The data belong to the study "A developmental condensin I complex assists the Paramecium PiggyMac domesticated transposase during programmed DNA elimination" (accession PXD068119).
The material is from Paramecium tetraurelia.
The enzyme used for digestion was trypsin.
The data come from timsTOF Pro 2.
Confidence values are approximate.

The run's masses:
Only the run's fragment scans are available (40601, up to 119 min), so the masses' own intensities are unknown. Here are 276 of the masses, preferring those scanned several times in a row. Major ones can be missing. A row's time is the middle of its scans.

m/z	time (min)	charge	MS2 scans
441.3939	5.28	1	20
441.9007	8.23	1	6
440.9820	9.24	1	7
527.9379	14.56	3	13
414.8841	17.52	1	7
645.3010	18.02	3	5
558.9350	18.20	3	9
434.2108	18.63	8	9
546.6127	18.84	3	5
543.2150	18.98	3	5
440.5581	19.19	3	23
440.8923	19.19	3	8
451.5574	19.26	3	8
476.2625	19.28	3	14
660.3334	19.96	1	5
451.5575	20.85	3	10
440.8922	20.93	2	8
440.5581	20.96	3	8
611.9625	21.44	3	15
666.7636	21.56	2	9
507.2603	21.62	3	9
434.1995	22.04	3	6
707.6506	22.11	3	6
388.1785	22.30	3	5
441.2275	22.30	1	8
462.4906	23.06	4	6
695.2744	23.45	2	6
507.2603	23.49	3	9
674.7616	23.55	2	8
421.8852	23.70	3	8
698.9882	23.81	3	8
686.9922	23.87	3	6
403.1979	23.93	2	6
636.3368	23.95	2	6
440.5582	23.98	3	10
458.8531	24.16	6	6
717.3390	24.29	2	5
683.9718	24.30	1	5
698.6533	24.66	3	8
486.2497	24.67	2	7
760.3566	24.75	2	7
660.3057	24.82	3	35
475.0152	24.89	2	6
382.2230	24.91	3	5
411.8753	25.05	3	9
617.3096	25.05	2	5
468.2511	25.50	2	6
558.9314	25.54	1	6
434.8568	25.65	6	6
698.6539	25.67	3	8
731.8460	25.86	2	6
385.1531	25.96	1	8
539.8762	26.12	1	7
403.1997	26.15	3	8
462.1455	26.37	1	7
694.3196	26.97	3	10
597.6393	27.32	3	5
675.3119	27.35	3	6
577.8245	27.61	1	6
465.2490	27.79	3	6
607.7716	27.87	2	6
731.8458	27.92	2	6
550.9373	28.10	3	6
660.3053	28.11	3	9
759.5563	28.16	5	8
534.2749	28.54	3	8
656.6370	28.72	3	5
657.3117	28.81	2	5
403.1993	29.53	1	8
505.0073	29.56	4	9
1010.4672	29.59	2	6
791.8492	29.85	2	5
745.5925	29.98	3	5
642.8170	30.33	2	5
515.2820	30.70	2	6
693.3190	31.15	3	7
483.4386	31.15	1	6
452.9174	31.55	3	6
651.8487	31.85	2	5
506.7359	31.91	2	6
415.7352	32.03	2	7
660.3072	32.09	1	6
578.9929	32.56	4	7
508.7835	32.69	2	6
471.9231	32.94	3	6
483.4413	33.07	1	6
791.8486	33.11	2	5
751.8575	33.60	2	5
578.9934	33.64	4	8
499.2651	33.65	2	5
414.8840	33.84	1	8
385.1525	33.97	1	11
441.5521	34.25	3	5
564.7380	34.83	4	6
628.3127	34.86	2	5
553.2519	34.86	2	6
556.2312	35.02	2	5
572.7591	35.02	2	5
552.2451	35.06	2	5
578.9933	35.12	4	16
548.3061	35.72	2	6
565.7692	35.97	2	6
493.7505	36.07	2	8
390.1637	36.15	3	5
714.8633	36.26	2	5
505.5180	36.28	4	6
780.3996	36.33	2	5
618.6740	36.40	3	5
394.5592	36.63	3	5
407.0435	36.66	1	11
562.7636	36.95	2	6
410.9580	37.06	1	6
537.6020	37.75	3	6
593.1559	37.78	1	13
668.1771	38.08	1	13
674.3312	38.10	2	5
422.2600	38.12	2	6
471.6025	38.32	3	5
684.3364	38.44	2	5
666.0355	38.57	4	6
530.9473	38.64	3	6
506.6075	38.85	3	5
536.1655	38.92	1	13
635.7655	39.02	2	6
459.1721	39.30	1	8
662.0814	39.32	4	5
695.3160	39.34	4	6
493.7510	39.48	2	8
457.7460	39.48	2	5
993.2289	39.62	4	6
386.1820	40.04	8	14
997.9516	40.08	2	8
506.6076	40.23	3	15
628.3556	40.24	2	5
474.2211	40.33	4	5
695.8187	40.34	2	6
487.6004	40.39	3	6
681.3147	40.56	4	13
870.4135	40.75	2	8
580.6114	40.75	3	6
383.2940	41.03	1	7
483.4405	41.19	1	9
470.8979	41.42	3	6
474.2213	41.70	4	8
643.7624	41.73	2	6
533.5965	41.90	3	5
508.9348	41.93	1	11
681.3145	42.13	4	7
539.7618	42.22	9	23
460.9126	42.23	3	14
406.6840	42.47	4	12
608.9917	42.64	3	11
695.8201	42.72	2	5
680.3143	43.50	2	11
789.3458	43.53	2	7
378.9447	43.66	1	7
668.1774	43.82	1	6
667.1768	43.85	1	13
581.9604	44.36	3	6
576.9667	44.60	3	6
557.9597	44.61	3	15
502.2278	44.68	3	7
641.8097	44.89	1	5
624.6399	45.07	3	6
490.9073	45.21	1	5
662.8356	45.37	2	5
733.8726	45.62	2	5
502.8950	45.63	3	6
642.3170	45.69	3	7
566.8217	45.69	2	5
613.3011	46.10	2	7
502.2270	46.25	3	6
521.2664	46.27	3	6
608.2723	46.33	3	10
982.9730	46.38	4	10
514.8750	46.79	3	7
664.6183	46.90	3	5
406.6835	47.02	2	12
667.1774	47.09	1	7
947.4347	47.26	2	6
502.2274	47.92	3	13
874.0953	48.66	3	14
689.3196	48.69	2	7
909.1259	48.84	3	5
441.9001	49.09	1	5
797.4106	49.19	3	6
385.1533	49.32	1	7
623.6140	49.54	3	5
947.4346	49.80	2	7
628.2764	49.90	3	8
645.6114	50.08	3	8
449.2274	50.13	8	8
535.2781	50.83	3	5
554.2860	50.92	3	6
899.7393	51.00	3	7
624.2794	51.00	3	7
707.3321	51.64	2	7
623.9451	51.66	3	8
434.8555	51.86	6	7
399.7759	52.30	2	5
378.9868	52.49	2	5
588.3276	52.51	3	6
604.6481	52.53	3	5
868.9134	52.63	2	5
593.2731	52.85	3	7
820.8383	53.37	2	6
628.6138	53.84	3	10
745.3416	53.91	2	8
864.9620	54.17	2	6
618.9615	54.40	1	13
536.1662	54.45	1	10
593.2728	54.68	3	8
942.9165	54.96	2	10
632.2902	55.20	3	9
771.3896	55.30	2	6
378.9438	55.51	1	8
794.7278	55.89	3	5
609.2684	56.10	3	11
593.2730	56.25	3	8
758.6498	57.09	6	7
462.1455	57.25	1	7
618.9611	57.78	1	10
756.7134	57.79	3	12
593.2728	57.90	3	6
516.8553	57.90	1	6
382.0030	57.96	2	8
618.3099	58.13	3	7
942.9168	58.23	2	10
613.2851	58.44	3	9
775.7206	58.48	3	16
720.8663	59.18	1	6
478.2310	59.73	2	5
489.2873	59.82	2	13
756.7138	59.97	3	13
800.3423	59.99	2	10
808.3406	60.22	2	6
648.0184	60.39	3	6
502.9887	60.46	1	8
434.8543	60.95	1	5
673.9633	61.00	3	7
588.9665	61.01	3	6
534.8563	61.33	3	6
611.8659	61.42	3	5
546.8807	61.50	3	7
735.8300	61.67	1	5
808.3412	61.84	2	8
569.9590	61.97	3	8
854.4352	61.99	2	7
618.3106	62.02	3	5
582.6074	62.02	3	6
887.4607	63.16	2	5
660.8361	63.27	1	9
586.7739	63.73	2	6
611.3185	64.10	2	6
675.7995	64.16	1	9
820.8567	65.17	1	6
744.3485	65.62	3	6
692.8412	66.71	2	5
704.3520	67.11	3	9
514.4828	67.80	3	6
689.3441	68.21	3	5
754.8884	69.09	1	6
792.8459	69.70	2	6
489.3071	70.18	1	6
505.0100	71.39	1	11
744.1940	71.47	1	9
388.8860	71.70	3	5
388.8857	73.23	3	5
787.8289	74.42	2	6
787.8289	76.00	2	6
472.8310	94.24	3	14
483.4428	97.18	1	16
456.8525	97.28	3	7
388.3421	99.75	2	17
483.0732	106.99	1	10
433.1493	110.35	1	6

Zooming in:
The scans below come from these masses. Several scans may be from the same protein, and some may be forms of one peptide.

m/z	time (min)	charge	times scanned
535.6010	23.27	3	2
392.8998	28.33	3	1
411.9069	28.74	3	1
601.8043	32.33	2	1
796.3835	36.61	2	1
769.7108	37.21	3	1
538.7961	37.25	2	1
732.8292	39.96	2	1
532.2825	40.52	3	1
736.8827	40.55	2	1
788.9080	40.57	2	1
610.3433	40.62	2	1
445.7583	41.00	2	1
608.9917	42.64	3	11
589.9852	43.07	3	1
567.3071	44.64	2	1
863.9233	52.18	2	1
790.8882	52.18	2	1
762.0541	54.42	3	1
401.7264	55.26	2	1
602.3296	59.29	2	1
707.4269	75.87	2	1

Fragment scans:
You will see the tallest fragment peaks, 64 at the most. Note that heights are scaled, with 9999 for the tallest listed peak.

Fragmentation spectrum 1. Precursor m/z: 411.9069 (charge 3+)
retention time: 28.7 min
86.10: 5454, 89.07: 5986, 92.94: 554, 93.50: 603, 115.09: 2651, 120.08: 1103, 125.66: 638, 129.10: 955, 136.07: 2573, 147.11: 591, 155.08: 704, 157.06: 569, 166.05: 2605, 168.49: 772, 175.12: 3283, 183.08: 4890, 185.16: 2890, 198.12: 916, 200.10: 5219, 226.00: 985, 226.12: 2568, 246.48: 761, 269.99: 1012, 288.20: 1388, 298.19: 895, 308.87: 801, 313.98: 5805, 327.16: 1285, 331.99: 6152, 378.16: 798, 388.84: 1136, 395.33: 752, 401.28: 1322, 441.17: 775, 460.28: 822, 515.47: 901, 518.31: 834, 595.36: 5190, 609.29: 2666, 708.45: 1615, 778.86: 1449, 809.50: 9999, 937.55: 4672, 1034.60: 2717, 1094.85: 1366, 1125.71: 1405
Ion assignments:
mz,ion
175.12,y1 +R
288.20,y2 +L
401.28,y3 +I
595.36,y4 +H(cam)
298.19,y4 2+
708.45,y5 +I
809.50,y6 +T
937.55,y7 +Q
1034.60,y8 +P
200.10,b2 +AQ
460.28,y7-H2O 2+
183.08,b2-NH3
198.12,internal-QP-CO
226.12,internal-QP
327.16,internal-PQT
86.10,imm(L/I)
Top hit: AQPQTIH(cam)ILR (good)

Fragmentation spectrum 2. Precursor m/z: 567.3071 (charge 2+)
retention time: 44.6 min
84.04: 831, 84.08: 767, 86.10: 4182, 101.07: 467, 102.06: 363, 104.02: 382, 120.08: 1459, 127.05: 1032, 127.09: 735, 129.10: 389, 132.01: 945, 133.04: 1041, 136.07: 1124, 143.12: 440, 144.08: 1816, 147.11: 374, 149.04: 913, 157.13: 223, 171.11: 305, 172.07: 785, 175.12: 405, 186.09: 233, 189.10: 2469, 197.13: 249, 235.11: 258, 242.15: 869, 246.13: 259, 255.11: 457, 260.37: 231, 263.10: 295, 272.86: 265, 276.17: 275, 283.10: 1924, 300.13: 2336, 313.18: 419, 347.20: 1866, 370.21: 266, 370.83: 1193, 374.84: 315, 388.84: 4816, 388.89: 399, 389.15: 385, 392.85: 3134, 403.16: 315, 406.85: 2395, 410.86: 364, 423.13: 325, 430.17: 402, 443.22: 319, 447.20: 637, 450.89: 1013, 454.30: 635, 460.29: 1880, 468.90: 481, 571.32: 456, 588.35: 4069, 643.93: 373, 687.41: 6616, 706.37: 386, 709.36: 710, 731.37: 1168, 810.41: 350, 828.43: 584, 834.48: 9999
Ion assignments:
mz,ion
175.12,y1 +R
276.17,y2 +T
347.20,y3 +A
460.29,y4 +I
588.35,y5 +Q
687.41,y6 +V
834.48,y7 +F
172.07,b1 +(cam)-N
300.13,b2 +Q
447.20,b3 +F
571.32,y5-NH3
283.10,b2-NH3
430.17,b3-NH3
144.08,a1
242.15,internal-QI
313.18,internal-QIA
84.04,imm(Q-NH3)
86.10,imm(L/I)
101.07,imm(Q)
120.08,imm(F)
Top hit: (cam)-NQFVQIATR (good)

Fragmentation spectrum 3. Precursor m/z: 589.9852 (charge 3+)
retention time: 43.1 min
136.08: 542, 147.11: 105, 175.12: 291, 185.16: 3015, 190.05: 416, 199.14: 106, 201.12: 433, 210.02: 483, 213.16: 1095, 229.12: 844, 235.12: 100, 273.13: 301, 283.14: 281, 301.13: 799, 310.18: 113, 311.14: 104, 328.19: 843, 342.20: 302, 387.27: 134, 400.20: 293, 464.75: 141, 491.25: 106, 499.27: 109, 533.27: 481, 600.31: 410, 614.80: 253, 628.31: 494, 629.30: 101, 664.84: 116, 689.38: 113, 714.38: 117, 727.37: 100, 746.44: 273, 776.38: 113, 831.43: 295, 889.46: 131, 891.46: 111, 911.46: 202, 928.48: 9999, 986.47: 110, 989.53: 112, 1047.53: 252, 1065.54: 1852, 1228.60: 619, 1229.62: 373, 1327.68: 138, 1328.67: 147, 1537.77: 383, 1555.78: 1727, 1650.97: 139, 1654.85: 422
Ion assignments:
mz,ion
175.12,y1 +R
387.27,y3 +LV
831.43,y7
928.48,y8 +P
464.75,y8 2+
1065.54,y9 +H
533.27,y9 2+
1228.60,y10 +Y
614.80,y10 2+
1327.68,y11 +V
1555.78,y13 +EV
1654.85,y14 +V
213.16,b2 +IV
342.20,b3 +E
727.37,y6-NH3
911.46,y8-NH3
1047.53,y9-H2O
1537.77,y13-H2O
185.16,a2
199.14,internal-VV
201.12,internal-VE-CO
229.12,internal-VE
235.12,internal-HP
273.13,internal-YH-CO
301.13,internal-YH
310.18,internal-VEV-H2O
328.19,internal-VEV
400.20,internal-VYH
491.25,internal-EVVY
136.08,imm(Y)
Top hit: IVEVVYHPSNNELVR (firm)

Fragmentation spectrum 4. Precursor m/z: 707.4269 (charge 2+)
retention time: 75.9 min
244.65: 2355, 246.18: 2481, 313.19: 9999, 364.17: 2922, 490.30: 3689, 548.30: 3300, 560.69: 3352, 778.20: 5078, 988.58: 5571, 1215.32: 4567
Ion assignments:
mz,ion
246.18,y2 +VK
490.30,y4 +PF
988.58,y9
313.19,b3 +QAL
Top hit: QALIGIISQPFVK (good)

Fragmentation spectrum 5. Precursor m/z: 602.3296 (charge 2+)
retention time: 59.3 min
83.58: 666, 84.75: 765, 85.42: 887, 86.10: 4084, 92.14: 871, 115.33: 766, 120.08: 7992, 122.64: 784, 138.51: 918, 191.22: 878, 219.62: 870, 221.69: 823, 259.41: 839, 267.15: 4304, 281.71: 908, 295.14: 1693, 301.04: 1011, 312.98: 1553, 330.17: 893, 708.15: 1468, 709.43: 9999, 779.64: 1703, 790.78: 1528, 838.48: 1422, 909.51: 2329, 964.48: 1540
Ion assignments:
mz,ion
709.43,y6
838.48,y7 +E
909.51,y8 +A
295.14,b2 +FF
267.15,a2
86.10,imm(L/I)
120.08,imm(F)
Top hit: FFAEPINPIR (good)

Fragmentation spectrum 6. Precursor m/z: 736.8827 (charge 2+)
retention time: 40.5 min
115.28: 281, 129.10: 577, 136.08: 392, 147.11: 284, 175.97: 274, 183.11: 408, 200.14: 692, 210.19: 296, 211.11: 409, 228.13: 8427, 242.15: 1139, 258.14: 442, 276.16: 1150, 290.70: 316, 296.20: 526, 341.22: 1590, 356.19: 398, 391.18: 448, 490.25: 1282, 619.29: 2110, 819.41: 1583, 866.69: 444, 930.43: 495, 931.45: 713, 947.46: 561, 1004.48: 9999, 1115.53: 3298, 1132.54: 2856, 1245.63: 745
Ion assignments:
mz,ion
147.11,y1 +K
276.16,y2 +E
391.18,y3 +D
490.25,y4 +V
619.29,y5 +E
819.41,y7 +TV
947.46,y8 +Q
1004.48,y9 +G
1132.54,y10 +Q
1245.63,y11 +I
228.13,b2 +LN
341.22,b3 +I
129.10,y1-H2O
258.14,y2-H2O
930.43,y8-NH3
1115.53,y10-NH3
211.11,b2-NH3
200.14,a2
242.15,internal-IQ
356.19,internal-NIQ
Top hit: LNIQGQTVEVDEK (firm)

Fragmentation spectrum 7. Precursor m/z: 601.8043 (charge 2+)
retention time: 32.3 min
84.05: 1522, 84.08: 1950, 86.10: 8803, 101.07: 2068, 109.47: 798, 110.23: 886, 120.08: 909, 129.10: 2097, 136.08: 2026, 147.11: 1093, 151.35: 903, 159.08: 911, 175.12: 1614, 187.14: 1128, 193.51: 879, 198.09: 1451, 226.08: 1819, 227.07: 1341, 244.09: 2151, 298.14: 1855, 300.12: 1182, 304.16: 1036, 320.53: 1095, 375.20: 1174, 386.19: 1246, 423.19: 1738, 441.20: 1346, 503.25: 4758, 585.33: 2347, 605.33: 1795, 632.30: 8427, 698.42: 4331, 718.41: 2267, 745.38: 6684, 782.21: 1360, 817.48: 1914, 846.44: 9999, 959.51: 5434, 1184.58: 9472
Ion assignments:
mz,ion
175.12,y1 +R
304.16,y2 +E
375.20,y3 +A
503.25,y4 +Q
632.30,y5 +E
745.38,y6 +L
846.44,y7 +T
959.51,y8 +L
244.09,b2 +QD
226.08,b2-H2O
227.07,b2-NH3
441.20,b4-NH3
101.07,a1
84.05,imm(E-H2O)
86.10,imm(L/I)
Top hit: QDLTLEQAER (firm)

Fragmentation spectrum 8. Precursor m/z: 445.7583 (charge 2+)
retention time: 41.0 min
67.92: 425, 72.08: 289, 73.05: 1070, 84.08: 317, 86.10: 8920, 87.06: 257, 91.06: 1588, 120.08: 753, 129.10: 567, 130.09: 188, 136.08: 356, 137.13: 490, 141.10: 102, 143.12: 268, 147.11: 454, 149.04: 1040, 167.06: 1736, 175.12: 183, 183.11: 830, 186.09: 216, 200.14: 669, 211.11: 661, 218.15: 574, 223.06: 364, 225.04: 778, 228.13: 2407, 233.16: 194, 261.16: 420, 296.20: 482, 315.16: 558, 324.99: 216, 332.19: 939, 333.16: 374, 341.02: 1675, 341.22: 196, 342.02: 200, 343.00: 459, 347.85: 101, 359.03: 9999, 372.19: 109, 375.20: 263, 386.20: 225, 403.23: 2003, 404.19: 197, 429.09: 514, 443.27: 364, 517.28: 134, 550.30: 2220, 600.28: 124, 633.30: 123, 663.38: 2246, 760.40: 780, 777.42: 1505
Ion assignments:
mz,ion
147.11,y1 +K
218.15,y2 +A
332.19,y3 +N
403.23,y4 +A
550.30,y5 +F
663.38,y6 +L
777.42,y7 +N
228.13,b2 +IN
341.22,b3 +L
129.10,y1-H2O
130.09,y1-NH3
315.16,y3-NH3
386.20,y4-NH3
760.40,y7-NH3
211.11,b2-NH3
200.14,a2
186.09,internal-AN
233.16,internal-LF-CO
261.16,internal-LF
333.16,internal-FAN
375.20,internal-NLF
84.08,imm(K-NH3)
86.10,imm(L/I)
87.06,imm(N)
120.08,imm(F)
Top hit: INLFANAK (tentative); or LNLFANAK (tentative)

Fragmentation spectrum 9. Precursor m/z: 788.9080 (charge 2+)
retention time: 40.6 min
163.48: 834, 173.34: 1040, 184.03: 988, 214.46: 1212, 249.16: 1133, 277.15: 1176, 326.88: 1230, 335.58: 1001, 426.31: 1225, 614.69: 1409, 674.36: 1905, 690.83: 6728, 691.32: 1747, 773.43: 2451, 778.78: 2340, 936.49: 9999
Ion assignments:
mz,ion
674.36,y7
773.43,y8 +V
936.49,y9 +Y
Top hit: ALDNQVYVASAQAAR (tentative)

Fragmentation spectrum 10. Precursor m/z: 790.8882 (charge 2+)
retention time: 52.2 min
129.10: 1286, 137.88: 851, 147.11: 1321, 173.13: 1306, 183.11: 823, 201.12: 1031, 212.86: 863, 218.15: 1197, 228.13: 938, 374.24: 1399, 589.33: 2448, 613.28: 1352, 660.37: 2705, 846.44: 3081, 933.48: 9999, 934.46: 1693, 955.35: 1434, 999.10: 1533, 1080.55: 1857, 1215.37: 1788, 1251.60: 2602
Ion assignments:
mz,ion
147.11,y1 +K
218.15,y2 +A
374.24,y4 +GV
589.33,y6 +SQ
660.37,y7 +A
846.44,y8 +W
933.48,y9 +S
1080.55,y10 +F
1251.60,y12 +GN
201.12,b2 +LS
129.10,y1-H2O
183.11,b2-H2O
173.13,a2
228.13,internal-GVA
Top hit: LSEGNFSWASQGVAK (firm)

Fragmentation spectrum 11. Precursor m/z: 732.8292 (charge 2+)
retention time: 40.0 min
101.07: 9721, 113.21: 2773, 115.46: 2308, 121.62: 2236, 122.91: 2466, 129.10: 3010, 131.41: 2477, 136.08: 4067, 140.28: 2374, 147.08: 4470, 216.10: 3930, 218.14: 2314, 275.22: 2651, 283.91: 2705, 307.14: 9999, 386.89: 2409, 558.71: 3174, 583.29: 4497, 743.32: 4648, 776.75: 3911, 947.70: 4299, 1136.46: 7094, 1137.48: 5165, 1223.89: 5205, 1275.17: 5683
Ion assignments:
mz,ion
307.14,y2 +C(cam)K
583.29,y4 +YL
743.32,y5 +C(cam)
1136.46,y8 +ETY
129.10,y1-H2O
101.07,imm(Q)
136.08,imm(Y)
Top hit: ISQETYC(cam)YLC(cam)K (good)

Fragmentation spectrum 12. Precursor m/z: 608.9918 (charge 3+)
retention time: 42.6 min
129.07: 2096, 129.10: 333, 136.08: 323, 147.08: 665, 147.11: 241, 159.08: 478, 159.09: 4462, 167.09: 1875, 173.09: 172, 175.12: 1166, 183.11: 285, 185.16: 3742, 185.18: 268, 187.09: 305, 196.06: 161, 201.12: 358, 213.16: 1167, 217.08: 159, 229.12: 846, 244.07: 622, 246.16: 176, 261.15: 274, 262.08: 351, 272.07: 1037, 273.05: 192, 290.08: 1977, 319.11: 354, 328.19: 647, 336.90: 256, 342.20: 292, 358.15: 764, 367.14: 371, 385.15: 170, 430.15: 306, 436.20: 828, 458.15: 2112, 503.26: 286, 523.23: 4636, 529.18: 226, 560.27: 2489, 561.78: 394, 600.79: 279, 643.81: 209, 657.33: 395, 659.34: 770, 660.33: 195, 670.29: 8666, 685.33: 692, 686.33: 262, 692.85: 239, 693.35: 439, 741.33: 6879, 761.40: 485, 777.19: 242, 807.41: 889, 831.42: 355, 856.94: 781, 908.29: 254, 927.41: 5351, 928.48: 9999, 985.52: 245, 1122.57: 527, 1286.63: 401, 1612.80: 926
Against scan 3, this peptide measures about 57.02 Da heavier. The peaks in common include that scan's b2, b3, y1 and y8. Moved by the same mass, divided by the ion's charge: that scan's y9 2+ to 561.78, y13 to 1612.80.
Ion assignments:
mz,ion
175.12,y1 +R
928.48,y8
561.78,y9 2+ +H(cam)
692.85,y11 2+ +VY
1612.80,y13 +EV
213.16,b2 +IV
342.20,b3 +E
185.16,a2
328.19,internal-VEV
136.08,imm(Y)
Top hit: IVEVVYH(cam)PSNNELVR (fair)

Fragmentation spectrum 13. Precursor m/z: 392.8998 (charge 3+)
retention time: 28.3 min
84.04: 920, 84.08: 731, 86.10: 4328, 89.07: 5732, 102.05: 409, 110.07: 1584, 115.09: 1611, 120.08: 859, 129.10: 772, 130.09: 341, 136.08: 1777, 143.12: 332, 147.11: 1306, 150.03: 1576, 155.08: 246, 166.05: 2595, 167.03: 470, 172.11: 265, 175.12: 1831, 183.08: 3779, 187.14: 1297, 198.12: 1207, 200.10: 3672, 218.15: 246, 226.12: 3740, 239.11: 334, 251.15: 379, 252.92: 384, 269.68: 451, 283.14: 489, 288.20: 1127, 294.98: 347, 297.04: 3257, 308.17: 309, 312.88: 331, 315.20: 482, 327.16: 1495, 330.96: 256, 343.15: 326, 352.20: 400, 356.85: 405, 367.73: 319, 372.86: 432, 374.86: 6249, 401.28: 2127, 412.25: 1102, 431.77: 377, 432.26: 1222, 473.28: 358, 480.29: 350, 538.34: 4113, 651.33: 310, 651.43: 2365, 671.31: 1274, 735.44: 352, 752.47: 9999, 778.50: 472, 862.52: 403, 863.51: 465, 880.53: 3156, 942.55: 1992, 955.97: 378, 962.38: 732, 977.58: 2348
Compared with scan 1, the neutral mass is about 57.02 Da lighter. Shared peaks include scan 1's b2, y1, y2 and y3. Moved by the same mass, divided by the ion's charge: that scan's y4 to 538.34, y4 2+ to 269.68, y5 to 651.43, y6 to 752.47, y7 to 880.53.
Ion assignments:
mz,ion
175.12,y1 +R
288.20,y2 +L
401.28,y3 +I
538.34,y4 +H
269.68,y4 2+
651.43,y5 +I
752.47,y6 +T
880.53,y7 +Q
977.58,y8 +P
200.10,b2 +AQ
367.73,y6-H2O 2+
862.52,y7-H2O
863.51,y7-NH3
431.77,y7-H2O 2+
432.26,y7-NH3 2+
480.29,y8-H2O 2+
183.08,b2-NH3
172.11,a2
198.12,internal-QP-CO
226.12,internal-QP
251.15,internal-IH
327.16,internal-PQT
352.20,internal-TIH
84.04,imm(Q-NH3)
86.10,imm(L/I)
110.07,imm(H)
Top hit: AQPQTIHILR (firm)

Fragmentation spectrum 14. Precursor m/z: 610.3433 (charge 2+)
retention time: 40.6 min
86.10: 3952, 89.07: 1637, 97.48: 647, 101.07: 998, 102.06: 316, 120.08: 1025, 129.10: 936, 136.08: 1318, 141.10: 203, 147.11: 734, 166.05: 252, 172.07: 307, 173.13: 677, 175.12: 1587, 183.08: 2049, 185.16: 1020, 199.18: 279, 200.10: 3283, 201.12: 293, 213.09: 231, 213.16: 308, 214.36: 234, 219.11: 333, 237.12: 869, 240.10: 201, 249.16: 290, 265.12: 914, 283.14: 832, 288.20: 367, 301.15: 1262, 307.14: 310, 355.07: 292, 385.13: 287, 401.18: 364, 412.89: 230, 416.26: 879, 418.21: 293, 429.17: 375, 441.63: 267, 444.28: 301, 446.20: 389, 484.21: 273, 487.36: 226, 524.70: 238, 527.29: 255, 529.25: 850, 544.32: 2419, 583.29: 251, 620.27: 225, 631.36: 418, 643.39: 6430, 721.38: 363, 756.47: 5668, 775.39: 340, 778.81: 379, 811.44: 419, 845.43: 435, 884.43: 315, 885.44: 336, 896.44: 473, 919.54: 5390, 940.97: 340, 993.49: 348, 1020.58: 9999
Ion assignments:
mz,ion
175.12,y1 +R
288.20,y2 +L
416.26,y3 +Q
544.32,y4 +Q
643.39,y5 +V
756.47,y6 +I
919.54,y7 +Y
1020.58,y8 +T
200.10,b2 +AQ
301.15,b3 +T
527.29,y4-NH3
183.08,b2-NH3
283.14,b3-H2O
446.20,b4-H2O
185.16,internal-IV-CO
213.16,internal-IV
237.12,internal-TY-CO
265.12,internal-TY
86.10,imm(L/I)
101.07,imm(Q)
136.08,imm(Y)
Top hit: AQTYIVQQLR (firm)

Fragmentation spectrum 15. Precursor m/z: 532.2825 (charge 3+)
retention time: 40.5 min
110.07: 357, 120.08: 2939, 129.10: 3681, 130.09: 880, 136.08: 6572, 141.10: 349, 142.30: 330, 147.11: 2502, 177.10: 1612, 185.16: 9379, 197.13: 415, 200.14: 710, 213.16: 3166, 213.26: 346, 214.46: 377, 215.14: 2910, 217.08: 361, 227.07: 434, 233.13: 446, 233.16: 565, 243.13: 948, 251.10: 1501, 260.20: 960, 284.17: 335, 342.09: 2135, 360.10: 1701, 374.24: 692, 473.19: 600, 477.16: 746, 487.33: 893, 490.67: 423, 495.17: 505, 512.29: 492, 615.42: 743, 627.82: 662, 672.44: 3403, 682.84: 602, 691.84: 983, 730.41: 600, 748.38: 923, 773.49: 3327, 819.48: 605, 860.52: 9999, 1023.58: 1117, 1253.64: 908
Ion assignments:
mz,ion
147.11,y1 +K
260.20,y2 +L
374.24,y3 +N
487.33,y4 +L
615.42,y5 +K
672.44,y6 +G
773.49,y7 +T
860.52,y8 +S
1023.58,y9 +Y
512.29,y9 2+
1253.64,y11 +DD
691.84,y12 2+ +E
748.38,y13 2+ +L
213.16,b2 +VL
129.10,y1-H2O
130.09,y1-NH3
682.84,y12-H2O 2+
185.16,a2
215.14,internal-LE-CO
243.13,internal-LE
251.10,internal-YS
342.09,internal-EDD-H2O
360.10,internal-EDD
473.19,internal-LEDD
136.08,imm(Y)
Top hit: VLEDDYSTGKLNLK (firm)

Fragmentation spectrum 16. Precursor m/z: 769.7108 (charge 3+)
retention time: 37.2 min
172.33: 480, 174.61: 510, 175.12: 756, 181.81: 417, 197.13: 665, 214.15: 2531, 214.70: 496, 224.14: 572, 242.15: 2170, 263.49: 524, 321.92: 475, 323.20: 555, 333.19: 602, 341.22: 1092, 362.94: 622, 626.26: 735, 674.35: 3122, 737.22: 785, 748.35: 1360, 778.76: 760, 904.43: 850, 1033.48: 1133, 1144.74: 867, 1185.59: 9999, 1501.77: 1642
Ion assignments:
mz,ion
175.12,y1 +R
333.19,y3 +SA
674.35,y6 +NQV
1185.59,y11
1033.48,y19 2+
242.15,b2 +QL
341.22,b3 +V
224.14,b2-H2O
214.15,a2
Top hit: QLVC(cam)FDGSSKPSNNVNQVSAR (good)

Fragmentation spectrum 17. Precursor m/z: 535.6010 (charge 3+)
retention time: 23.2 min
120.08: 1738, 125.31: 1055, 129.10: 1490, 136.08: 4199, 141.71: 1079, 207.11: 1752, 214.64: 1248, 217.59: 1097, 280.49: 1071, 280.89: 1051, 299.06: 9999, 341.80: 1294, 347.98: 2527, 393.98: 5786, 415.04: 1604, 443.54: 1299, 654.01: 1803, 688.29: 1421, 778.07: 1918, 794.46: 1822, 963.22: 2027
Ion assignments: no assignments
Top hit: none found

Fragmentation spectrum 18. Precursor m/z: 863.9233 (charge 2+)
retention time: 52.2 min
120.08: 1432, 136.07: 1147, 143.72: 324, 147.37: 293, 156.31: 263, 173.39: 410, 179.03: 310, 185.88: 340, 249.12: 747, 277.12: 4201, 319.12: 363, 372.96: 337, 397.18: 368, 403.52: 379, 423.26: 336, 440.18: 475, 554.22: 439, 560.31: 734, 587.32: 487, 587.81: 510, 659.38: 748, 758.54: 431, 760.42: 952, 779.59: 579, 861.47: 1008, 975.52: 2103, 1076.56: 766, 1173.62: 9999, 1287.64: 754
Ion assignments:
mz,ion
560.31,y5
659.38,y6 +V
760.42,y7 +T
861.47,y8 +T
975.52,y9 +N
1076.56,y10 +T
1173.62,y11 +P
587.32,y11 2+
1287.64,y12 +N
277.12,b2 +FE
440.18,b3 +Y
554.22,b4 +N
249.12,a2
120.08,imm(F)
136.07,imm(Y)
Top hit: FEYNPTNTTVNALSR (firm)

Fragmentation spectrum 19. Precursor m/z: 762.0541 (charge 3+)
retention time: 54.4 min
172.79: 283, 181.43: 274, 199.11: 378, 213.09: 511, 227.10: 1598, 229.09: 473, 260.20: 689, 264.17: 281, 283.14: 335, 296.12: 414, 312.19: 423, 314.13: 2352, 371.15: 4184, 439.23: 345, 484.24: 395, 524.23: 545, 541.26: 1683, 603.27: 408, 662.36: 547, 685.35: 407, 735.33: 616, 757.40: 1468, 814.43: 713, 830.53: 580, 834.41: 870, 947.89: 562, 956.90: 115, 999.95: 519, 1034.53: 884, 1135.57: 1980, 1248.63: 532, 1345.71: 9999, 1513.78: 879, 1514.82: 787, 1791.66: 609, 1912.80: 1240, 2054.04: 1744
Ion assignments:
mz,ion
662.36,y5
834.41,y7 +GD
1034.53,y9 +SL
1135.57,y10 +T
1345.71,y12 +PL
1513.78,y14 +PA
757.40,y14 2+
814.43,y15 2+ +N
2054.04,y19
685.35,y19 3+
213.09,b2-H2O
199.11,internal-TP
227.10,internal-PE
283.14,internal-NPA
296.12,internal-PES-H2O
312.19,internal-PLT
314.13,internal-PES
541.26,internal-PESLN
Top hit: (ac)-STPESLNPAPLTSLGDHSYKK (good)

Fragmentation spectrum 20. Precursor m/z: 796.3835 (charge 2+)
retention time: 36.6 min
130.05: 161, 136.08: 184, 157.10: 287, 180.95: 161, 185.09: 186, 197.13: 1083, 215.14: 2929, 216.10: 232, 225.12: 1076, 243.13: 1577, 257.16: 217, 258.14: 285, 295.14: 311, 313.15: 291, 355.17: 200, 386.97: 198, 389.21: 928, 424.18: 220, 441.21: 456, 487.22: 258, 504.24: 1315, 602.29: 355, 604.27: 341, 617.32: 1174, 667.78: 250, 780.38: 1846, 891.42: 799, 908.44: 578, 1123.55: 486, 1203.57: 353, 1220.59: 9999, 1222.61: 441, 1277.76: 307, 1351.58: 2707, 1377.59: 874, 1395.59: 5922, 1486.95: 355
Ion assignments:
mz,ion
389.21,y3 +NQK
504.24,y4 +D
617.32,y5 +L
780.38,y6 +Y
908.44,y7 +Q
1220.59,y10 +PSQ
243.13,b2 +EL
257.16,y2-H2O
258.14,y2-NH3
487.22,y4-NH3
891.42,y7-NH3
602.29,y10-NH3 2+
225.12,b2-H2O
215.14,a2
157.10,internal-PS-CO
185.09,internal-PS
216.10,internal-SQ
295.14,internal-PSQ-H2O
313.15,internal-PSQ
441.21,internal-PSQQ
604.27,internal-PSQQY
136.08,imm(Y)
Top hit: ELEPSQQYLDNQK (firm)

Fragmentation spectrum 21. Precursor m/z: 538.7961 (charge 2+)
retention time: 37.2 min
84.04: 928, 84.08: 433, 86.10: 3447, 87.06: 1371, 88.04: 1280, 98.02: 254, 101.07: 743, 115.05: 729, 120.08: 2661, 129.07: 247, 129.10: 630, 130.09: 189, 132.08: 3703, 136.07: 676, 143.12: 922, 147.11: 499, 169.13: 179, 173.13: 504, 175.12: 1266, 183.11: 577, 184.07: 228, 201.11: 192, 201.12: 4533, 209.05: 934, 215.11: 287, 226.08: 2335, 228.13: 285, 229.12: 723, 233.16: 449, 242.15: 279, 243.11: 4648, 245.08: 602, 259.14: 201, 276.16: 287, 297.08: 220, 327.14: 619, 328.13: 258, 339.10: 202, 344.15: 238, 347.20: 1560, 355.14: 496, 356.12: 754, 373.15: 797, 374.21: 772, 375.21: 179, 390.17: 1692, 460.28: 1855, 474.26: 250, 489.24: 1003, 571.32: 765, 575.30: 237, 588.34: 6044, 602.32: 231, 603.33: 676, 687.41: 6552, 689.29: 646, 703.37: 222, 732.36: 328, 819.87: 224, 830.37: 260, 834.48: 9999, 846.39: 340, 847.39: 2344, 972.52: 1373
Relative to scan 2, this peptide measures about 57.02 Da lighter. Recurring here: scan 2's y1, y2, y3, y4, y5, y6 and y7. Shifted by that mass: that scan's b2 to 243.11, b3 to 390.17.
Ion assignments:
mz,ion
175.12,y1 +R
276.16,y2 +T
347.20,y3 +A
460.28,y4 +I
588.34,y5 +Q
687.41,y6 +V
834.48,y7 +F
243.11,b2 +NQ
390.17,b3 +F
259.14,y2-NH3
571.32,y5-NH3
226.08,b2-NH3
373.15,b3-NH3
87.06,a1
215.11,a2
228.13,internal-VQ
242.15,internal-QI
84.04,imm(Q-NH3)
86.10,imm(L/I)
101.07,imm(Q)
120.08,imm(F)
Top hit: NQFVQIATR (firm)
Probably mixed in: DLDELDAQR [z=2] - b2 229.12, b3 344.15, y3 374.21, y4 489.24, y7 846.39

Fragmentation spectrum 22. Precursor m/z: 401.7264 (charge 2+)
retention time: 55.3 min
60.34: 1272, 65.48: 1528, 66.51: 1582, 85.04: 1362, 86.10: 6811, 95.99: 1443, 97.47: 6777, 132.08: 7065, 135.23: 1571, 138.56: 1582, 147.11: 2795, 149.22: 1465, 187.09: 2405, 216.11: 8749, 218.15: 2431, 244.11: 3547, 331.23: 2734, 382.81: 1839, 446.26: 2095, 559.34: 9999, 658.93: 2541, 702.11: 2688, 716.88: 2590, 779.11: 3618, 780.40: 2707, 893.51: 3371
Ion assignments:
mz,ion
147.11,y1 +K
218.15,y2 +A
331.23,y3 +I
446.26,y4 +D
559.34,y5 +L
244.11,b2 +GW
216.11,a2
86.10,imm(L/I)
Top hit: GWLDIAK (firm)

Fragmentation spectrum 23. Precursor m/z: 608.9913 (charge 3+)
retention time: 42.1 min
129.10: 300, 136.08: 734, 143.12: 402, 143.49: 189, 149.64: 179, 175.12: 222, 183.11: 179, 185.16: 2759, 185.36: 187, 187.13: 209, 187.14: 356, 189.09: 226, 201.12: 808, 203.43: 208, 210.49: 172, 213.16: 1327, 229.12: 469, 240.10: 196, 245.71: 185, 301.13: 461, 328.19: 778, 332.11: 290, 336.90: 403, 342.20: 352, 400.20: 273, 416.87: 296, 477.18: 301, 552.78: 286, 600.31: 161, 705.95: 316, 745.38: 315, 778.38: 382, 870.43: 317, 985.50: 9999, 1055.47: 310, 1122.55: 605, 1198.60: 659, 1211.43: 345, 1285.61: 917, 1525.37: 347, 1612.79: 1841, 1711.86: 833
Compared with scan 3, the neutral mass is about 57.02 Da heavier. Recurring here: that scan's b2, b3 and y1. Shifted by that mass: that scan's y8 to 985.50, y9 to 1122.55, y10 to 1285.61, y13 to 1612.79, y14 to 1711.86.
Ion assignments:
mz,ion
175.12,y1 +R
985.50,y8
1122.55,y9 +H
1285.61,y10 +Y
1612.79,y13 +EVV
1711.86,y14 +V
213.16,b2 +IV
342.20,b3 +E
870.43,y7-H2O
552.78,y9-H2O 2+
185.16,a2
201.12,internal-VE-CO
229.12,internal-VE
328.19,internal-VEV
400.20,internal-VYH
136.08,imm(Y)
Top hit: IVEVVYHPSNNE(cam)LVR (fair)

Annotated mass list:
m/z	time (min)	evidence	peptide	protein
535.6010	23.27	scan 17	unassigned	-
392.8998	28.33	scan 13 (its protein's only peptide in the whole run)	AQPQTIHILR	60S ribosomal protein L18a (A0C0M7) (rests on one peptide)
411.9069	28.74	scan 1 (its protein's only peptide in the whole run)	AQPQTIH(cam)ILR	60S ribosomal protein L18a (A0C0M7) (rests on one peptide)
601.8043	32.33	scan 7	QDLTLEQAER	Proteasome subunit alpha type (A0C6M0)
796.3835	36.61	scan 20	ELEPSQQYLDNQK	PHD-type domain-containing protein (A0BM35)
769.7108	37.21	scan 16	QLVC(cam)FDGSSKPSNNVNQVSAR	PHD-type domain-containing protein (A0BM35)
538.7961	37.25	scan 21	NQFVQIATR	KdC3
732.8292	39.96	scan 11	ISQETYC(cam)YLC(cam)K	PHD-type domain-containing protein (A0BM35)
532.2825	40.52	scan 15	VLEDDYSTGKLNLK	KdC3
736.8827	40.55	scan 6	LNIQGQTVEVDEK	SKP1 component POZ domain-containing protein (A0BXC0)
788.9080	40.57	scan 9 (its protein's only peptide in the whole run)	ALDNQVYVASAQAAR (uncertain)	CN hydrolase domain-containing protein (A0BLB1), if the peptide is right (rests on one peptide)
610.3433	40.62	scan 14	AQTYIVQQLR	3'(2'),5'-bisphosphate nucleotidase (A0BU11)
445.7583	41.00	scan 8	INLFANAK (I or L uncertain)	KdC3
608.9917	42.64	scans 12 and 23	IVEVVYH(cam)PSNNELVR (uncertain)	40S ribosomal protein S8 (A0CK95), if the peptide is right
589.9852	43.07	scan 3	IVEVVYHPSNNELVR	40S ribosomal protein S8 (A0CK95)
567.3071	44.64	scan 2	(cam)-NQFVQIATR	KdC3
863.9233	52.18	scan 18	FEYNPTNTTVNALSR	KdC3
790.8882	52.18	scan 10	LSEGNFSWASQGVAK	a variant or close relative of 40S ribosomal protein S8 (A0CK95)
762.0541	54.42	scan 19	(ac)-STPESLNPAPLTSLGDHSYKK	KdC3
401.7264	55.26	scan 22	GWLDIAK	KdC3
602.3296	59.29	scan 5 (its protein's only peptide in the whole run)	FFAEPINPIR	IPO4/5-like TPR repeats domain-containing protein (A0EHB1) (rests on one peptide)
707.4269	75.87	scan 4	QALIGIISQPFVK	3'(2'),5'-bisphosphate nucleotidase (A0BU11)

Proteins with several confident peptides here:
- Scans 2, 8, 15, 18, 19, 21 and 22: 6 peptides of Chromosome undetermined scaffold_95, whole genome shotgun sequence (KdC3, Q3SE04). These scans cover residues 2-36, 51-57, 72-80, 102-109 and 137-151 of its 311 residues.
- Scans 3 and 10: 2 peptides of 40S ribosomal protein S8 (GSPATT00000925001, A0CK95) or of its close relatives. Scans 12 and 23 may belong here too.
- Scans 4 and 14: 2 peptides of 3'(2'),5'-bisphosphate nucleotidase (GSPATT00032260001, A0BU11). These scans cover residues 49-58 and 143-155 of its 315 residues.
- Scans 11, 16 and 20: 3 peptides of PHD-type domain-containing protein (GSPATT00030236001, A0BM35). These scans cover residues 63-83, 410-420 and 444-456 of its 527 residues.